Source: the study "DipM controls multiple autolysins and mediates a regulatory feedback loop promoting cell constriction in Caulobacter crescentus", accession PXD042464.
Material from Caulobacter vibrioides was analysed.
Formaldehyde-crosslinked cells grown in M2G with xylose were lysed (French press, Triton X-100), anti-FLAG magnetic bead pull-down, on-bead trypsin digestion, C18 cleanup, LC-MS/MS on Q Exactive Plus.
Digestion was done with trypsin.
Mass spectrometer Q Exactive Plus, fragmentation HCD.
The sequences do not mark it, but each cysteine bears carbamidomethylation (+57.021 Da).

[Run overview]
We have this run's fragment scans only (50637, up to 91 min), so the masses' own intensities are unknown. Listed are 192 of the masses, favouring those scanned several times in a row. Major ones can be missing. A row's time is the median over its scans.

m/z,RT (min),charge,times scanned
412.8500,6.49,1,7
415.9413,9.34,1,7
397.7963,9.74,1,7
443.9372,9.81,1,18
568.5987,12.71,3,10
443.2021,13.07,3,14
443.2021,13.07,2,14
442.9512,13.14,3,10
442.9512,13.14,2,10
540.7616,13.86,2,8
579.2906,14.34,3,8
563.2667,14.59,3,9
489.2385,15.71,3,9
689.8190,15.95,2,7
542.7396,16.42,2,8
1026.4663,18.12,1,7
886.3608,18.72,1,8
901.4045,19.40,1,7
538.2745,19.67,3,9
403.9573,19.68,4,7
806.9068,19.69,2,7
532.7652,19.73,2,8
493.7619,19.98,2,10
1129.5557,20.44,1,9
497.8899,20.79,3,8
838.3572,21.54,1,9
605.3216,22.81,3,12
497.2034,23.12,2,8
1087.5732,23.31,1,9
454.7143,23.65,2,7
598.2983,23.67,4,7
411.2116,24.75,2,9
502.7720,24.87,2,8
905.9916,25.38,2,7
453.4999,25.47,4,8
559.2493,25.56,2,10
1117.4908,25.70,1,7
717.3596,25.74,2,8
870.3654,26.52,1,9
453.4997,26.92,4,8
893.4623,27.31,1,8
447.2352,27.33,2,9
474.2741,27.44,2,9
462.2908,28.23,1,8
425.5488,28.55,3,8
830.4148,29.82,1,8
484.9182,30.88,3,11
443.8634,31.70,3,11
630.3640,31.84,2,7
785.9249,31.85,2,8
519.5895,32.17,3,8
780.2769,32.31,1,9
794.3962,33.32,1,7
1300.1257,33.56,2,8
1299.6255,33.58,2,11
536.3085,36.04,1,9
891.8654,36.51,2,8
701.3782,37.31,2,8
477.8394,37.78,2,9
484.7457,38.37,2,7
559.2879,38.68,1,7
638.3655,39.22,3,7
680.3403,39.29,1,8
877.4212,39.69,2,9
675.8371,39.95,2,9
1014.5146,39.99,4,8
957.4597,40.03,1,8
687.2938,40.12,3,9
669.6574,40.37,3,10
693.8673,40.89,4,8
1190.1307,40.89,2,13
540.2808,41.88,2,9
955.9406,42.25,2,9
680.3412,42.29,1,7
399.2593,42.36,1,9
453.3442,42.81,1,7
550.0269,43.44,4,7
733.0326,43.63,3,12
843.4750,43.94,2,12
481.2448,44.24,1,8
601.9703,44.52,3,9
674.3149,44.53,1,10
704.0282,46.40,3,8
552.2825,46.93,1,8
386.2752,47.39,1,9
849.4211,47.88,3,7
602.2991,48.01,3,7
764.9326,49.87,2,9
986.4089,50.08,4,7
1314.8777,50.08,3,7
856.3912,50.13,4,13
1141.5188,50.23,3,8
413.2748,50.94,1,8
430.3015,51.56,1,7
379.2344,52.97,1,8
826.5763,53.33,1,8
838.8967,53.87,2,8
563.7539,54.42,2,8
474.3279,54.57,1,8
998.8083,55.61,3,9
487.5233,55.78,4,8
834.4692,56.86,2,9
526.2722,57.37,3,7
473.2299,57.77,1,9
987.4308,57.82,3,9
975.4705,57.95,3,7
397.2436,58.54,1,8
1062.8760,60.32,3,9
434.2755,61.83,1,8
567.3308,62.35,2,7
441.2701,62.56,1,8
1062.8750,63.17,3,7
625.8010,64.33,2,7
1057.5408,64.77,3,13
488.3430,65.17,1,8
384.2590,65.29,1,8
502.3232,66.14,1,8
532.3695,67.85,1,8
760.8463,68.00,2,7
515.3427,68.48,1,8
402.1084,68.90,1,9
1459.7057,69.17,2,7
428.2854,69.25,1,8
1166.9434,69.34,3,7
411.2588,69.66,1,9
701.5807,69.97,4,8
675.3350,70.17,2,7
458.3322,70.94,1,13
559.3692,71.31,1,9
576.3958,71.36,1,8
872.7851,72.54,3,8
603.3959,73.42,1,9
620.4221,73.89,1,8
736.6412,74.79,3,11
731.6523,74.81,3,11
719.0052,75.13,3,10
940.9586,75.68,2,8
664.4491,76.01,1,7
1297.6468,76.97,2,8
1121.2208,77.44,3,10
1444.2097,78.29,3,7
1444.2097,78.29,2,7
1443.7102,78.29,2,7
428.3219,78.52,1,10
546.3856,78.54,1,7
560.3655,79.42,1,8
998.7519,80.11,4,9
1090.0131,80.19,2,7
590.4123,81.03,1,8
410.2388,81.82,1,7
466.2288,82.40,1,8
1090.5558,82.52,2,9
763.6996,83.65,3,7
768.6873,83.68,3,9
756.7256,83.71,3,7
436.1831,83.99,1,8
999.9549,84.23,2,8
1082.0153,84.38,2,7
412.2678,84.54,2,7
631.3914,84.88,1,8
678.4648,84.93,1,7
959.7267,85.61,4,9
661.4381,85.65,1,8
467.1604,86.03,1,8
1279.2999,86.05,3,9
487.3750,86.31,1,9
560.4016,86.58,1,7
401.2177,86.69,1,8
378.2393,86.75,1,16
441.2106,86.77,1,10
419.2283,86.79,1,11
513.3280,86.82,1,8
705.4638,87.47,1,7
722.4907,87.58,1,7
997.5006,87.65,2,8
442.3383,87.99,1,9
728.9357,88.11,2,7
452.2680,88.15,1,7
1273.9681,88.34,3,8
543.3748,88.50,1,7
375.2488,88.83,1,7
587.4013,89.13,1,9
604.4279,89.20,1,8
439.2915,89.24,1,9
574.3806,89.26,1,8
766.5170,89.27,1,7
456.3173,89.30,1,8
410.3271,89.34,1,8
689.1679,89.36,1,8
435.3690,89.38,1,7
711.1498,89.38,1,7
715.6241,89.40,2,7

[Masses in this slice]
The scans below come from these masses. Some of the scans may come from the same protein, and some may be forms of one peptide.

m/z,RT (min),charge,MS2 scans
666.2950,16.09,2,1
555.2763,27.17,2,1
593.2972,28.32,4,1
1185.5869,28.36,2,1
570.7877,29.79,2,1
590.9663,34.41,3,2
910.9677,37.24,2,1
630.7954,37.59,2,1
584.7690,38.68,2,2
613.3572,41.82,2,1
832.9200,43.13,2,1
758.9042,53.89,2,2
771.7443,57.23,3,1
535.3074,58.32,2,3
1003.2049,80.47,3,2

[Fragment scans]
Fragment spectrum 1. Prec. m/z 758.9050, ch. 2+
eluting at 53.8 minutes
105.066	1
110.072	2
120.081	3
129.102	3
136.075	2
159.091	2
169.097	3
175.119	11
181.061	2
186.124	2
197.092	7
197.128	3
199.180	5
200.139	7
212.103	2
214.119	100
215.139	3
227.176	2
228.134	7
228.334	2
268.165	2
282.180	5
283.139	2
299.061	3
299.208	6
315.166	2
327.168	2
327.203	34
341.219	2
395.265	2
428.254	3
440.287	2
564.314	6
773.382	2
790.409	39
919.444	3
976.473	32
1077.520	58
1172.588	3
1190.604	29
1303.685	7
Peak identities: [(120.081, "immonium F"), (175.119, "y1"), (186.124, "a2"), (197.092, "b2-NH3"), (197.128, "int LT-H2O"), (199.180, "int IL-CO"), (200.139, "int NI-CO"), (214.119, "b2"), (215.139, "int LT"), (227.176, "int IL"), (228.134, "int NI"), (299.208, "a3"), (327.203, "b3"), (341.219, "int NIL"), (440.287, "b4"), (564.314, "y4"), (773.382, "y6-NH3"), (790.409, "y6"), (919.444, "y7"), (976.473, "y8"), (1077.520, "y9"), (1172.588, "y10-H2O"), (1190.604, "y10"), (1303.685, "y11")]
Suggested sequence: VNILTGEPELFER
Reliability: 0.99
From: Acylamino-acid-releasing enzyme (CCNA_03839, A0A0H3CEH6)

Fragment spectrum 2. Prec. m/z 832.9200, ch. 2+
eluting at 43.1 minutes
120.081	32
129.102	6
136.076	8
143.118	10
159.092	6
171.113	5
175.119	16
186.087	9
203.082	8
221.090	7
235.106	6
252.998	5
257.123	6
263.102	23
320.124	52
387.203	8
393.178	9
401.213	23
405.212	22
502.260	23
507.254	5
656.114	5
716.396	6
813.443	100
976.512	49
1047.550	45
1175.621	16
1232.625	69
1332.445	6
Peak identities: [(120.081, "immonium F"), (136.076, "immonium Y"), (143.118, "int GI-CO"), (171.113, "int GI"), (175.119, "y1"), (186.087, "int GQ"), (235.106, "a2"), (257.123, "int GQA"), (263.102, "b2"), (320.124, "b3"), (401.213, "y3"), (502.260, "y4"), (716.396, "y6"), (813.443, "y7"), (976.512, "y8"), (1047.550, "y9"), (1175.621, "y10"), (1232.625, "y11")]
Suggested sequence: FDGIGQAYPTLTPER
Reliability: 0.99
From: Acylamino-acid-releasing enzyme (CCNA_03839, A0A0H3CEH6)

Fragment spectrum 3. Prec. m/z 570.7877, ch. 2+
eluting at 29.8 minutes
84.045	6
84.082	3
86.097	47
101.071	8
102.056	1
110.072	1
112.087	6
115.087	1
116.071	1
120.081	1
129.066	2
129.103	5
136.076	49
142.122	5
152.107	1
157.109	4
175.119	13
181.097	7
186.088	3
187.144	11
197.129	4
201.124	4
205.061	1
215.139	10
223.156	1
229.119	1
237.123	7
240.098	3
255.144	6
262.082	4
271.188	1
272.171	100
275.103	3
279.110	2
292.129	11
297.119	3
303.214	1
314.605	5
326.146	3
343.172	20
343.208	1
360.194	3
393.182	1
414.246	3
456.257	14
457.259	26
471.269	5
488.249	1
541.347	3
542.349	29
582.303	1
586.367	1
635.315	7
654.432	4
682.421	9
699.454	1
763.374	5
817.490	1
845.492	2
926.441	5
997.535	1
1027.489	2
Peak identities: [(84.045, "immonium Q-NH3"), (86.097, "immonium L/I"), (101.071, "immonium Q"), (112.087, "immonium R-NH3"), (120.081, "immonium F"), (136.076, "immonium Y"), (157.109, "y1-H2O"), (175.119, "y1"), (187.144, "a2"), (197.129, "b2-H2O"), (215.139, "b2"), (255.144, "y2-NH3"), (272.171, "y2"), (292.129, "int YQ"), (360.194, "b3-H2O"), (488.249, "y4"), (635.315, "y5"), (763.374, "y6"), (926.441, "y7"), (1027.489, "y8")]
Suggested sequence: LTYQFTDPR
Reliability: 0.99
From: Acylamino-acid-releasing enzyme (CCNA_03839, A0A0H3CEH6)

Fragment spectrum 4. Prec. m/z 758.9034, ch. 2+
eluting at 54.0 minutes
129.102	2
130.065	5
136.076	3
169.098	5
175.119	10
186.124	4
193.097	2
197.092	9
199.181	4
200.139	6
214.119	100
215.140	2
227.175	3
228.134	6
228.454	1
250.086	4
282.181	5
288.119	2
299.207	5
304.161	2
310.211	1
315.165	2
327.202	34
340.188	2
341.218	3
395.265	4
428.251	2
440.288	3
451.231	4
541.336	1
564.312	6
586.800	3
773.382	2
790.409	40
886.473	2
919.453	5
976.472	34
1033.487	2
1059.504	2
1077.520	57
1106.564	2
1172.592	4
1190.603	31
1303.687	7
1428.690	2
Same precursor as scan 1 and at about the same time. Recurring here: that scan's y1, y4, y6, y7, y8, y9, y10 and y11.
Peak identities: [(175.119, "y1"), (186.124, "a2"), (197.092, "b2-NH3"), (199.181, "int IL-CO"), (200.139, "int NI-CO"), (214.119, "b2"), (215.140, "int LT"), (227.175, "int IL"), (228.134, "int NI"), (288.119, "int TGE"), (299.207, "a3"), (304.161, "y2"), (327.202, "b3"), (340.188, "int PEL"), (341.218, "int NIL"), (440.288, "b4"), (451.231, "y3"), (541.336, "b5"), (564.312, "y4"), (586.800, "y10-H2O 2+"), (773.382, "y6-NH3"), (790.409, "y6"), (919.453, "y7"), (976.472, "y8"), (1059.504, "y9-H2O"), (1077.520, "y9"), (1172.592, "y10-H2O"), (1190.603, "y10"), (1303.687, "y11")]
Suggested sequence: VNILTGEPELFER
Reliability: 0.99
From: Acylamino-acid-releasing enzyme (CCNA_03839, A0A0H3CEH6)

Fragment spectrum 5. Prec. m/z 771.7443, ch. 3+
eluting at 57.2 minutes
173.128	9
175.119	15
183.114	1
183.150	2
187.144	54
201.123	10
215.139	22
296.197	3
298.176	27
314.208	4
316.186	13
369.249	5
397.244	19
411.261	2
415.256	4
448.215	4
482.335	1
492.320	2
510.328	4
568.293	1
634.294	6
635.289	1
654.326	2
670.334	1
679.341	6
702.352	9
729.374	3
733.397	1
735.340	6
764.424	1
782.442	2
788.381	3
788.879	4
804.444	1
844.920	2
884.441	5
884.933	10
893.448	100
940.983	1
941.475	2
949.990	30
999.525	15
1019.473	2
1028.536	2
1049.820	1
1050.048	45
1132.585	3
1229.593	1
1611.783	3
Peak identities: [(173.128, "int TV-CO"), (175.119, "y1"), (183.114, "int TV-H2O"), (187.144, "a2"), (201.123, "int TV"), (215.139, "b2"), (296.197, "int LTV-H2O"), (298.176, "b3-H2O"), (314.208, "int LTV"), (316.186, "b3"), (397.244, "b4-H2O"), (411.261, "int TVLP"), (415.256, "b4"), (448.215, "y4"), (510.328, "b5-H2O"), (634.294, "y5"), (654.326, "int PLGDRD"), (702.352, "y12 2+"), (735.340, "y6"), (788.381, "y14 2+"), (788.879, "y14 2+ M+1"), (844.920, "y15 2+"), (884.441, "y16-H2O 2+"), (884.933, "y16-NH3 2+"), (893.448, "y16 2+"), (940.983, "y17-H2O 2+"), (941.475, "y17-NH3 2+"), (949.990, "y17 2+"), (999.525, "y18 2+"), (1050.048, "y19 2+"), (1132.585, "y10"), (1229.593, "y11-H2O")]
Suggested sequence: TLTVLPLGDRDIANVTWASDR
Reliability: 0.99
From: Acylamino-acid-releasing enzyme (CCNA_03839, A0A0H3CEH6)

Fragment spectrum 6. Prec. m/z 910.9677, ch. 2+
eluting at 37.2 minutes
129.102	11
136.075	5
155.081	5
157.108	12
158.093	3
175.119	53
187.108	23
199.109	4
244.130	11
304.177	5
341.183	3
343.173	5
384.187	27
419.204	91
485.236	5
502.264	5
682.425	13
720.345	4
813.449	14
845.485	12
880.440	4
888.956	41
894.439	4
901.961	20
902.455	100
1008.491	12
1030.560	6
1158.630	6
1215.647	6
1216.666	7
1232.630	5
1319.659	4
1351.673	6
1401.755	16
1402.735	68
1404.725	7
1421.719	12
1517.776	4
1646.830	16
Compared with scan 2, the neutral mass is about 156.10 Da heavier. Recurring here: that scan's y1, y4, y7 and y11. Shifted by that mass: that scan's b2 to 419.204 (b3 here).
Peak identities: [(136.075, "immonium Y"), (157.108, "y1-H2O"), (158.093, "y1-NH3"), (175.119, "y1"), (199.109, "int PT"), (304.177, "b2"), (384.187, "y3-NH3"), (419.204, "b3"), (485.236, "y4-NH3"), (502.264, "y4"), (813.449, "y7"), (901.961, "precursor-H2O 2+"), (902.455, "precursor-NH3 2+"), (1008.491, "b9"), (1232.630, "y11"), (1402.735, "y13"), (1517.776, "b14"), (1646.830, "b15")]
Suggested sequence: RFDGIGQAYPTLTPER
Reliability: 0.90
From: Acylamino-acid-releasing enzyme (CCNA_03839, A0A0H3CEH6)

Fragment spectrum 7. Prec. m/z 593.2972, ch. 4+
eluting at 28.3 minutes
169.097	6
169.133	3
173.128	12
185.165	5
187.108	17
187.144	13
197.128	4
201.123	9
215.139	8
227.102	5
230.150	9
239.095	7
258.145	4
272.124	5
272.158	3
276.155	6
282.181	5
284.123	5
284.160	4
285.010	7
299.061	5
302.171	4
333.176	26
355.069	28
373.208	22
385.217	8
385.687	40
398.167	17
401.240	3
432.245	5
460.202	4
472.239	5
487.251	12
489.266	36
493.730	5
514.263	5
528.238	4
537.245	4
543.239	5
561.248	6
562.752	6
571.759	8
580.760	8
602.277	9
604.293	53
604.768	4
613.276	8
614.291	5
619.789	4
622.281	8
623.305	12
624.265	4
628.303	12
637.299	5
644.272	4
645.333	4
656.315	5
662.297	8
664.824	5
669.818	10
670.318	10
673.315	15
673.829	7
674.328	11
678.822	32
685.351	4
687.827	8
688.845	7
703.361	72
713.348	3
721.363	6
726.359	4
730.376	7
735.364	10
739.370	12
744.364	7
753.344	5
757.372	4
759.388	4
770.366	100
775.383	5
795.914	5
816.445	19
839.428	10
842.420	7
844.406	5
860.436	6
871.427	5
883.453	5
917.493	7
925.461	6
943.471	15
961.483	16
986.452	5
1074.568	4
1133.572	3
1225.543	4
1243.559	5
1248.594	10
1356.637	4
Peak identities: [(187.108, "y3 2+"), (258.145, "y2-H2O"), (276.155, "y2"), (282.181, "int IPA"), (284.123, "int PAD"), (284.160, "int SIT-H2O"), (302.171, "int SIT"), (373.208, "y3"), (385.217, "b3"), (385.687, "y7 2+"), (398.167, "int PADN"), (487.251, "y4"), (493.730, "b8 2+"), (514.263, "b4"), (528.238, "b9-H2O 2+"), (537.245, "b9 2+"), (571.759, "b10-H2O 2+"), (580.760, "b10 2+"), (602.277, "y5"), (624.265, "int PADNPE"), (628.303, "b5"), (637.299, "b11 2+"), (673.315, "y6"), (678.822, "b12-H2O 2+"), (687.827, "b12 2+"), (735.364, "b13-H2O 2+"), (739.370, "b6-NH3"), (744.364, "b13 2+"), (753.344, "y7-NH3"), (770.366, "y7"), (871.427, "b7"), (883.453, "y8"), (986.452, "b8"), (1356.637, "b12-H2O")]
Suggested sequence: RIDENKDDSSITIIPADNPEK
Reliability: 0.90
From: Acylamino-acid-releasing enzyme (CCNA_03839, A0A0H3CEH6)
Looks chimeric with: VSITKDDTTIVDGVGEK, 3+, precursor 592.98. Ions: y3 333.176, b4 401.240, y4 432.245, y5 489.266, y6 604.293, y7 703.361, b7 759.388, y8 816.445, b8 860.436, y9 917.493, b9 961.483, b10 1074.568, y11 1133.572, y12 1248.594

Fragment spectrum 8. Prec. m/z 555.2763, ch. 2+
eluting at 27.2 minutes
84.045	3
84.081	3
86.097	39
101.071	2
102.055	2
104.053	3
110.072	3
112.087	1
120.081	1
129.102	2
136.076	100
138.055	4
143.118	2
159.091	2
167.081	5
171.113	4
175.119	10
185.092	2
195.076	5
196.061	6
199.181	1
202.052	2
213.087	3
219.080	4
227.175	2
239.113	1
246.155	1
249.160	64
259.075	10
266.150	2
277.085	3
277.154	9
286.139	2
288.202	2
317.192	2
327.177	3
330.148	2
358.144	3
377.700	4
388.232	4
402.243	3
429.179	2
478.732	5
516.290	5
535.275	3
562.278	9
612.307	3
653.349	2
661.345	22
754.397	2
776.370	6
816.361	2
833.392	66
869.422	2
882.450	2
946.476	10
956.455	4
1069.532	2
Peak identities: [(86.097, "immonium L/I"), (112.087, "immonium R-NH3"), (136.076, "immonium Y"), (143.118, "int LG-CO"), (171.113, "int LG"), (175.119, "y1"), (249.160, "a2"), (277.154, "b2"), (286.139, "int LGD"), (288.202, "y2"), (402.243, "y3"), (562.278, "y4"), (661.345, "y5"), (776.370, "y6"), (816.361, "y7-NH3"), (833.392, "y7"), (946.476, "y8")]
Suggested sequence: YLGDVCNIR
Reliability: 0.99
From: Acylamino-acid-releasing enzyme (CCNA_03839, A0A0H3CEH6)
Looks chimeric with: EM[Oxidation]VAM[Oxidation]LSDTHQAAAR, 3+, precursor 554.92. Ions: y2 246.155, b2 277.085, y3 317.192, y4 388.232, y5 516.290, y6 653.349, y7 754.397, y8 869.422, y9 956.455, y10 1069.532

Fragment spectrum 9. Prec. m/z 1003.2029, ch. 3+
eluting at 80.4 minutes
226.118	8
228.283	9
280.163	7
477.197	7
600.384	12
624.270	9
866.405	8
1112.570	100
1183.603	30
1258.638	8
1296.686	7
Peak identities: [(226.118, "int PQ"), (477.197, "b4"), (600.384, "y6"), (624.270, "b5"), (1112.570, "y11"), (1183.603, "y12"), (1296.686, "y13")]
Suggested sequence: AEFEFIGAAPQPGVILALAPQGDDGALALR
Reliability: 0.60
From: Acylamino-acid-releasing enzyme (CCNA_03839, A0A0H3CEH6), if the peptide is right

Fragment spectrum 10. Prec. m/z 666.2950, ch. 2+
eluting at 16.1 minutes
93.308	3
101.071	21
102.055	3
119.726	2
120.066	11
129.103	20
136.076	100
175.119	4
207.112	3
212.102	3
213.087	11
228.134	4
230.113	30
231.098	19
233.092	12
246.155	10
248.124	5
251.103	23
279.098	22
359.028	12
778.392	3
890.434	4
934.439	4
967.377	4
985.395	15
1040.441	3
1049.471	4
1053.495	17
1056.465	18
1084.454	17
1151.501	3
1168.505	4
Peak identities: [(101.071, "immonium Q"), (102.055, "y1-H2O"), (120.066, "y1"), (136.076, "immonium Y"), (228.134, "int VQ"), (230.113, "y2-H2O"), (231.098, "y2-NH3"), (248.124, "y2"), (251.103, "a2"), (279.098, "b2"), (890.434, "y8"), (967.377, "b8-H2O"), (985.395, "b8"), (1053.495, "y9"), (1084.454, "b9"), (1151.501, "y10-NH3"), (1168.505, "y10")]
Suggested sequence: YDYNDRGTVQT
Reliability: 0.99
From: Acylamino-acid-releasing enzyme (CCNA_03839, A0A0H3CEH6)

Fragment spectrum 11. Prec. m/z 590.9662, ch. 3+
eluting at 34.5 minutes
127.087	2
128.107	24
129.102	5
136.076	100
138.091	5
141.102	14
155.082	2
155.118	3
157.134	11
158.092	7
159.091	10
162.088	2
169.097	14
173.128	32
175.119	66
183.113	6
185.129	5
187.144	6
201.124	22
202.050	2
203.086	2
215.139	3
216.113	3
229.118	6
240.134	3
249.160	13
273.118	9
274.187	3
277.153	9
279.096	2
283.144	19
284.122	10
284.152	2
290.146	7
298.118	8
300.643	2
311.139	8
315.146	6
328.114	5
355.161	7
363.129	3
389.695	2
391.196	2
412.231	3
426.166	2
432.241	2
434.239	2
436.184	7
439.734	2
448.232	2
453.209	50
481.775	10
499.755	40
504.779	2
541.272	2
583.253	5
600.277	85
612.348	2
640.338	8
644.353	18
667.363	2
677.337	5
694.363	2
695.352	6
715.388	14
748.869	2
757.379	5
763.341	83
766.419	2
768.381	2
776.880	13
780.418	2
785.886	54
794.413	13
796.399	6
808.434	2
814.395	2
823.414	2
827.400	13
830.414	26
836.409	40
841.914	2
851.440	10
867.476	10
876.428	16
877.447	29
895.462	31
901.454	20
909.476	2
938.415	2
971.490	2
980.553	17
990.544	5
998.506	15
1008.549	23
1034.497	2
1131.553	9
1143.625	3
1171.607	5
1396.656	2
Peak identities: [(127.087, "int GP-CO"), (136.076, "immonium Y"), (155.082, "int GP"), (158.092, "y1-NH3"), (173.128, "a2"), (175.119, "y1"), (183.113, "b2-H2O"), (187.144, "int TL-CO"), (201.124, "b2"), (215.139, "int TL"), (240.134, "b3-H2O"), (249.160, "int LY-CO"), (273.118, "y2-NH3"), (277.153, "int LY"), (279.096, "int YD"), (283.144, "int YF-CO"), (284.122, "int EPG"), (290.146, "y2"), (300.643, "y4 2+"), (311.139, "int YF"), (412.231, "int TGPR"), (426.166, "int FYD"), (436.184, "y3-NH3"), (448.232, "b9 2+"), (453.209, "y3"), (504.779, "b10 2+"), (583.253, "y4-NH3"), (600.277, "y4"), (612.348, "a6"), (640.338, "b6"), (748.869, "y12-NH3 2+"), (757.379, "y12 2+"), (763.341, "y5"), (766.419, "a8"), (776.880, "y13-H2O 2+"), (785.886, "y13 2+"), (794.413, "b8"), (827.400, "y14-H2O 2+"), (836.409, "y14 2+"), (876.428, "y6"), (877.447, "b9-H2O"), (895.462, "b9"), (980.553, "a10"), (990.544, "b10-H2O"), (1008.549, "b10"), (1034.497, "y8"), (1131.553, "y9"), (1171.607, "b11")]
Suggested sequence: VTGPREPGTLYFYDR
Reliability: 0.99
From: Acylamino-acid-releasing enzyme (CCNA_03839, A0A0H3CEH6)

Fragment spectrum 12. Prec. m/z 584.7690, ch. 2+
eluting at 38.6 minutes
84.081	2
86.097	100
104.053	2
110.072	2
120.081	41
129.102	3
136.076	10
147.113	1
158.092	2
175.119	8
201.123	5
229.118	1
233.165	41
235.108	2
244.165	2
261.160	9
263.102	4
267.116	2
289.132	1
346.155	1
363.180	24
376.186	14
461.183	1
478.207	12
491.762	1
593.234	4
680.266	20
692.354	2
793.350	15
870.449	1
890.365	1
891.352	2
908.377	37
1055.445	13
Peak identities: [(86.097, "immonium L/I"), (104.053, "immonium M"), (120.081, "immonium F"), (158.092, "y1-NH3"), (175.119, "y1"), (201.123, "int IS"), (229.118, "int DI"), (233.165, "a2"), (235.108, "int FD-CO"), (261.160, "b2"), (263.102, "int FD"), (289.132, "y2-NH3"), (346.155, "y3-NH3"), (363.180, "y3"), (376.186, "b3"), (461.183, "y4-NH3"), (478.207, "y4"), (593.234, "y5"), (680.266, "y6"), (793.350, "y7"), (890.365, "y8-H2O"), (891.352, "y8-NH3"), (908.377, "y8"), (1055.445, "y9")]
Suggested sequence: IFDISDDGMR
Reliability: 0.99
From: Acylamino-acid-releasing enzyme (CCNA_03839, A0A0H3CEH6)

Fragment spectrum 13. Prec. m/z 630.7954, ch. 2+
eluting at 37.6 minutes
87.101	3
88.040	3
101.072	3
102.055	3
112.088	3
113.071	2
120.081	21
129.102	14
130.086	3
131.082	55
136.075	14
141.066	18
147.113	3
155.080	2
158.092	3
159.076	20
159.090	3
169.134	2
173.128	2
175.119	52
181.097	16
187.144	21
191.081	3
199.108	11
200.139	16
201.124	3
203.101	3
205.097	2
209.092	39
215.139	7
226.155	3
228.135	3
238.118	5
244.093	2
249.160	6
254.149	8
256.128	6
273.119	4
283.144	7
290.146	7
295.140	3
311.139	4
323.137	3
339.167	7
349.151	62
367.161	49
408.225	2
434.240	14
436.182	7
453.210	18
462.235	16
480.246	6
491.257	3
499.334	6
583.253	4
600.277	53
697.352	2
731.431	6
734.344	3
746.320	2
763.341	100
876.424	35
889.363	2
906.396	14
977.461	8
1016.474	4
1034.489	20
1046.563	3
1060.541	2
Relative to scan 11, this peptide measures about 510.30 Da lighter. The peaks in common include scan 11's y1, y2, y3, y4, y5, y6 and y8.
Peak identities: [(88.040, "immonium D"), (102.055, "a1"), (112.088, "immonium R-NH3"), (120.081, "immonium F"), (131.082, "int GT-CO"), (136.075, "immonium Y"), (141.066, "int GT-H2O"), (155.080, "int PG"), (158.092, "y1-NH3"), (159.076, "int GT"), (175.119, "y1"), (187.144, "int TL-CO"), (199.108, "a2"), (209.092, "b2-H2O"), (215.139, "int TL"), (256.128, "a3"), (273.119, "y2-NH3"), (283.144, "int YF-CO"), (290.146, "y2"), (311.139, "int YF"), (367.161, "b4-H2O"), (436.182, "y3-NH3"), (453.210, "y3"), (480.246, "b5-H2O"), (583.253, "y4-NH3"), (600.277, "y4"), (746.320, "y5-NH3"), (763.341, "y5"), (876.424, "y6"), (1016.474, "y8-H2O"), (1034.489, "y8")]
Suggested sequence: EPGTLYFYDR
Reliability: 0.90
From: Acylamino-acid-releasing enzyme (CCNA_03839, A0A0H3CEH6)

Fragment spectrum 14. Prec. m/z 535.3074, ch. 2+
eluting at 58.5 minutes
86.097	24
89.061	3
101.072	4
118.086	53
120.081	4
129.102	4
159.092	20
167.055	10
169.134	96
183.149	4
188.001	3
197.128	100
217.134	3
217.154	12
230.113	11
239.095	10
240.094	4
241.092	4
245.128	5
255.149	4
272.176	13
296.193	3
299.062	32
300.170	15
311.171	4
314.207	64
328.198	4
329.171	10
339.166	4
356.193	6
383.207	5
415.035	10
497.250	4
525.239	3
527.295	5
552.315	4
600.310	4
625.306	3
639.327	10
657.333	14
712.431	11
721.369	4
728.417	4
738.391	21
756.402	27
Peak identities: [(86.097, "immonium L/I"), (101.072, "immonium Q"), (118.086, "y1"), (159.092, "immonium W"), (169.134, "int VP-CO"), (197.128, "int VP"), (217.154, "y2"), (230.113, "int TQ"), (272.176, "a2"), (300.170, "b2"), (314.207, "y3"), (356.193, "int QAGV"), (383.207, "b3-H2O"), (600.310, "b5"), (639.327, "b6-H2O"), (657.333, "b6"), (738.391, "b7-H2O"), (756.402, "b7")]
Suggested sequence: WLTQAGVPVV
Reliability: 0.99
From: Acylamino-acid-releasing enzyme (CCNA_03839, A0A0H3CEH6)

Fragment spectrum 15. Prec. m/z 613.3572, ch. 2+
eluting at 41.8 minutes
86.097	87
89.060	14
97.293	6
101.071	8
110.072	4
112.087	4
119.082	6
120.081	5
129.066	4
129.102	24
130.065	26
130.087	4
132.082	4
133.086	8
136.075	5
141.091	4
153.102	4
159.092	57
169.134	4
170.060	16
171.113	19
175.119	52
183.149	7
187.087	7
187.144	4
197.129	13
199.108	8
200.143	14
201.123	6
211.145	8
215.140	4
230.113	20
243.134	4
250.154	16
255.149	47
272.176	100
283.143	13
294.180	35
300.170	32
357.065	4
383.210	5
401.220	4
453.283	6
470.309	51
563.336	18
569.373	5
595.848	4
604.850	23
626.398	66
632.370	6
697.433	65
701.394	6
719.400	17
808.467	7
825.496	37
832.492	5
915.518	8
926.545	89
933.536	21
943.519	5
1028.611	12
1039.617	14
Peak identities: [(86.097, "immonium L/I"), (101.071, "immonium Q"), (112.087, "immonium R-NH3"), (129.066, "int AG"), (159.092, "immonium W"), (169.134, "int VP-CO"), (175.119, "y1"), (187.144, "int LT-CO"), (197.129, "int VP"), (215.140, "int LT"), (230.113, "int TQ"), (272.176, "a2"), (300.170, "b2"), (383.210, "b3-H2O"), (401.220, "b3"), (453.283, "y4-NH3"), (470.309, "y4"), (569.373, "y5"), (604.850, "precursor-NH3 2+"), (626.398, "y6"), (697.433, "y7"), (808.467, "y8-NH3"), (825.496, "y8"), (926.545, "y9"), (1039.617, "y10")]
Suggested sequence: WLTQAGVPVVR
Reliability: 0.99
From: Acylamino-acid-releasing enzyme (CCNA_03839, A0A0H3CEH6)

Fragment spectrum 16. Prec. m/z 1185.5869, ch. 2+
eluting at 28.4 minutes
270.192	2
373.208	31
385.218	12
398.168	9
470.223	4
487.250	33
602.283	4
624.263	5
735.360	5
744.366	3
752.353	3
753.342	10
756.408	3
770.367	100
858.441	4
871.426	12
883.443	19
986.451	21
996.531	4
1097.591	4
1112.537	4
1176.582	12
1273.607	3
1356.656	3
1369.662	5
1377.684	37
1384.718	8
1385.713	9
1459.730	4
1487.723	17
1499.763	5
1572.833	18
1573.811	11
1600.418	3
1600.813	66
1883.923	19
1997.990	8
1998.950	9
Same neutral mass as scan 7, at another charge and at about the same time. The peaks in common include that scan's b7, b8, b13 2+, y3, y4, y5, y7 and y8.
Peak identities: [(270.192, "b2"), (373.208, "y3"), (385.218, "b3"), (398.168, "int PADN"), (470.223, "y4-NH3"), (487.250, "y4"), (602.283, "y5"), (624.263, "int PADNPE"), (735.360, "b13-H2O 2+"), (744.366, "b13 2+"), (752.353, "y7-H2O"), (753.342, "y7-NH3"), (756.408, "b6"), (770.367, "y7"), (871.426, "b7"), (883.443, "y8"), (986.451, "b8"), (996.531, "y9"), (1097.591, "y10"), (1112.537, "b20 2+"), (1176.582, "precursor-H2O 2+"), (1273.607, "b11"), (1356.656, "b12-H2O"), (1384.718, "y13"), (1385.713, "y13 M+1"), (1459.730, "a13"), (1487.723, "b13"), (1499.763, "y14"), (1600.813, "b14"), (1883.923, "b17"), (1997.990, "b18")]
Suggested sequence: RIDENKDDSSITIIPADNPEK
Reliability: 0.90
From: Acylamino-acid-releasing enzyme (CCNA_03839, A0A0H3CEH6)

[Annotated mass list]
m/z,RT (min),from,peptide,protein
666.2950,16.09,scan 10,YDYNDRGTVQT,Acylamino-acid-releasing enzyme (A0A0H3CEH6)
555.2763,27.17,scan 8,YLGDVCNIR,Acylamino-acid-releasing enzyme (A0A0H3CEH6)
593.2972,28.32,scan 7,RIDENKDDSSITIIPADNPEK,Acylamino-acid-releasing enzyme (A0A0H3CEH6)
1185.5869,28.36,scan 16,RIDENKDDSSITIIPADNPEK,Acylamino-acid-releasing enzyme (A0A0H3CEH6)
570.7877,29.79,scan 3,LTYQFTDPR,Acylamino-acid-releasing enzyme (A0A0H3CEH6)
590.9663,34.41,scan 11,VTGPREPGTLYFYDR,Acylamino-acid-releasing enzyme (A0A0H3CEH6)
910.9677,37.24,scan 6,RFDGIGQAYPTLTPER,Acylamino-acid-releasing enzyme (A0A0H3CEH6)
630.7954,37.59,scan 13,EPGTLYFYDR,Acylamino-acid-releasing enzyme (A0A0H3CEH6)
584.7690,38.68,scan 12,IFDISDDGMR,Acylamino-acid-releasing enzyme (A0A0H3CEH6)
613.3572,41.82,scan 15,WLTQAGVPVVR,Acylamino-acid-releasing enzyme (A0A0H3CEH6)
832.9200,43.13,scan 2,FDGIGQAYPTLTPER,Acylamino-acid-releasing enzyme (A0A0H3CEH6)
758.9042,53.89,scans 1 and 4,VNILTGEPELFER,Acylamino-acid-releasing enzyme (A0A0H3CEH6)
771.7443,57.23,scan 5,TLTVLPLGDRDIANVTWASDR,Acylamino-acid-releasing enzyme (A0A0H3CEH6)
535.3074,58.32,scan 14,WLTQAGVPVV,Acylamino-acid-releasing enzyme (A0A0H3CEH6)
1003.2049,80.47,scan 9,AEFEFIGAAPQPGVILALAPQGDDGALALR (uncertain),"Acylamino-acid-releasing enzyme (A0A0H3CEH6), if the peptide is right"

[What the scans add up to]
- Scans 1, 2, 3, 4, 5, 6, 7, 8, 10, 11, 12, 13, 14, 15 and 16: 13 peptides of Acylamino-acid-releasing enzyme (CCNA_03839, A0A0H3CEH6). These scans cover residues 60-101, 194-206, 214-235, 331-339, 350-368, 373-387 and 391-406 of its 667 residues. Scan 9 may belong here too.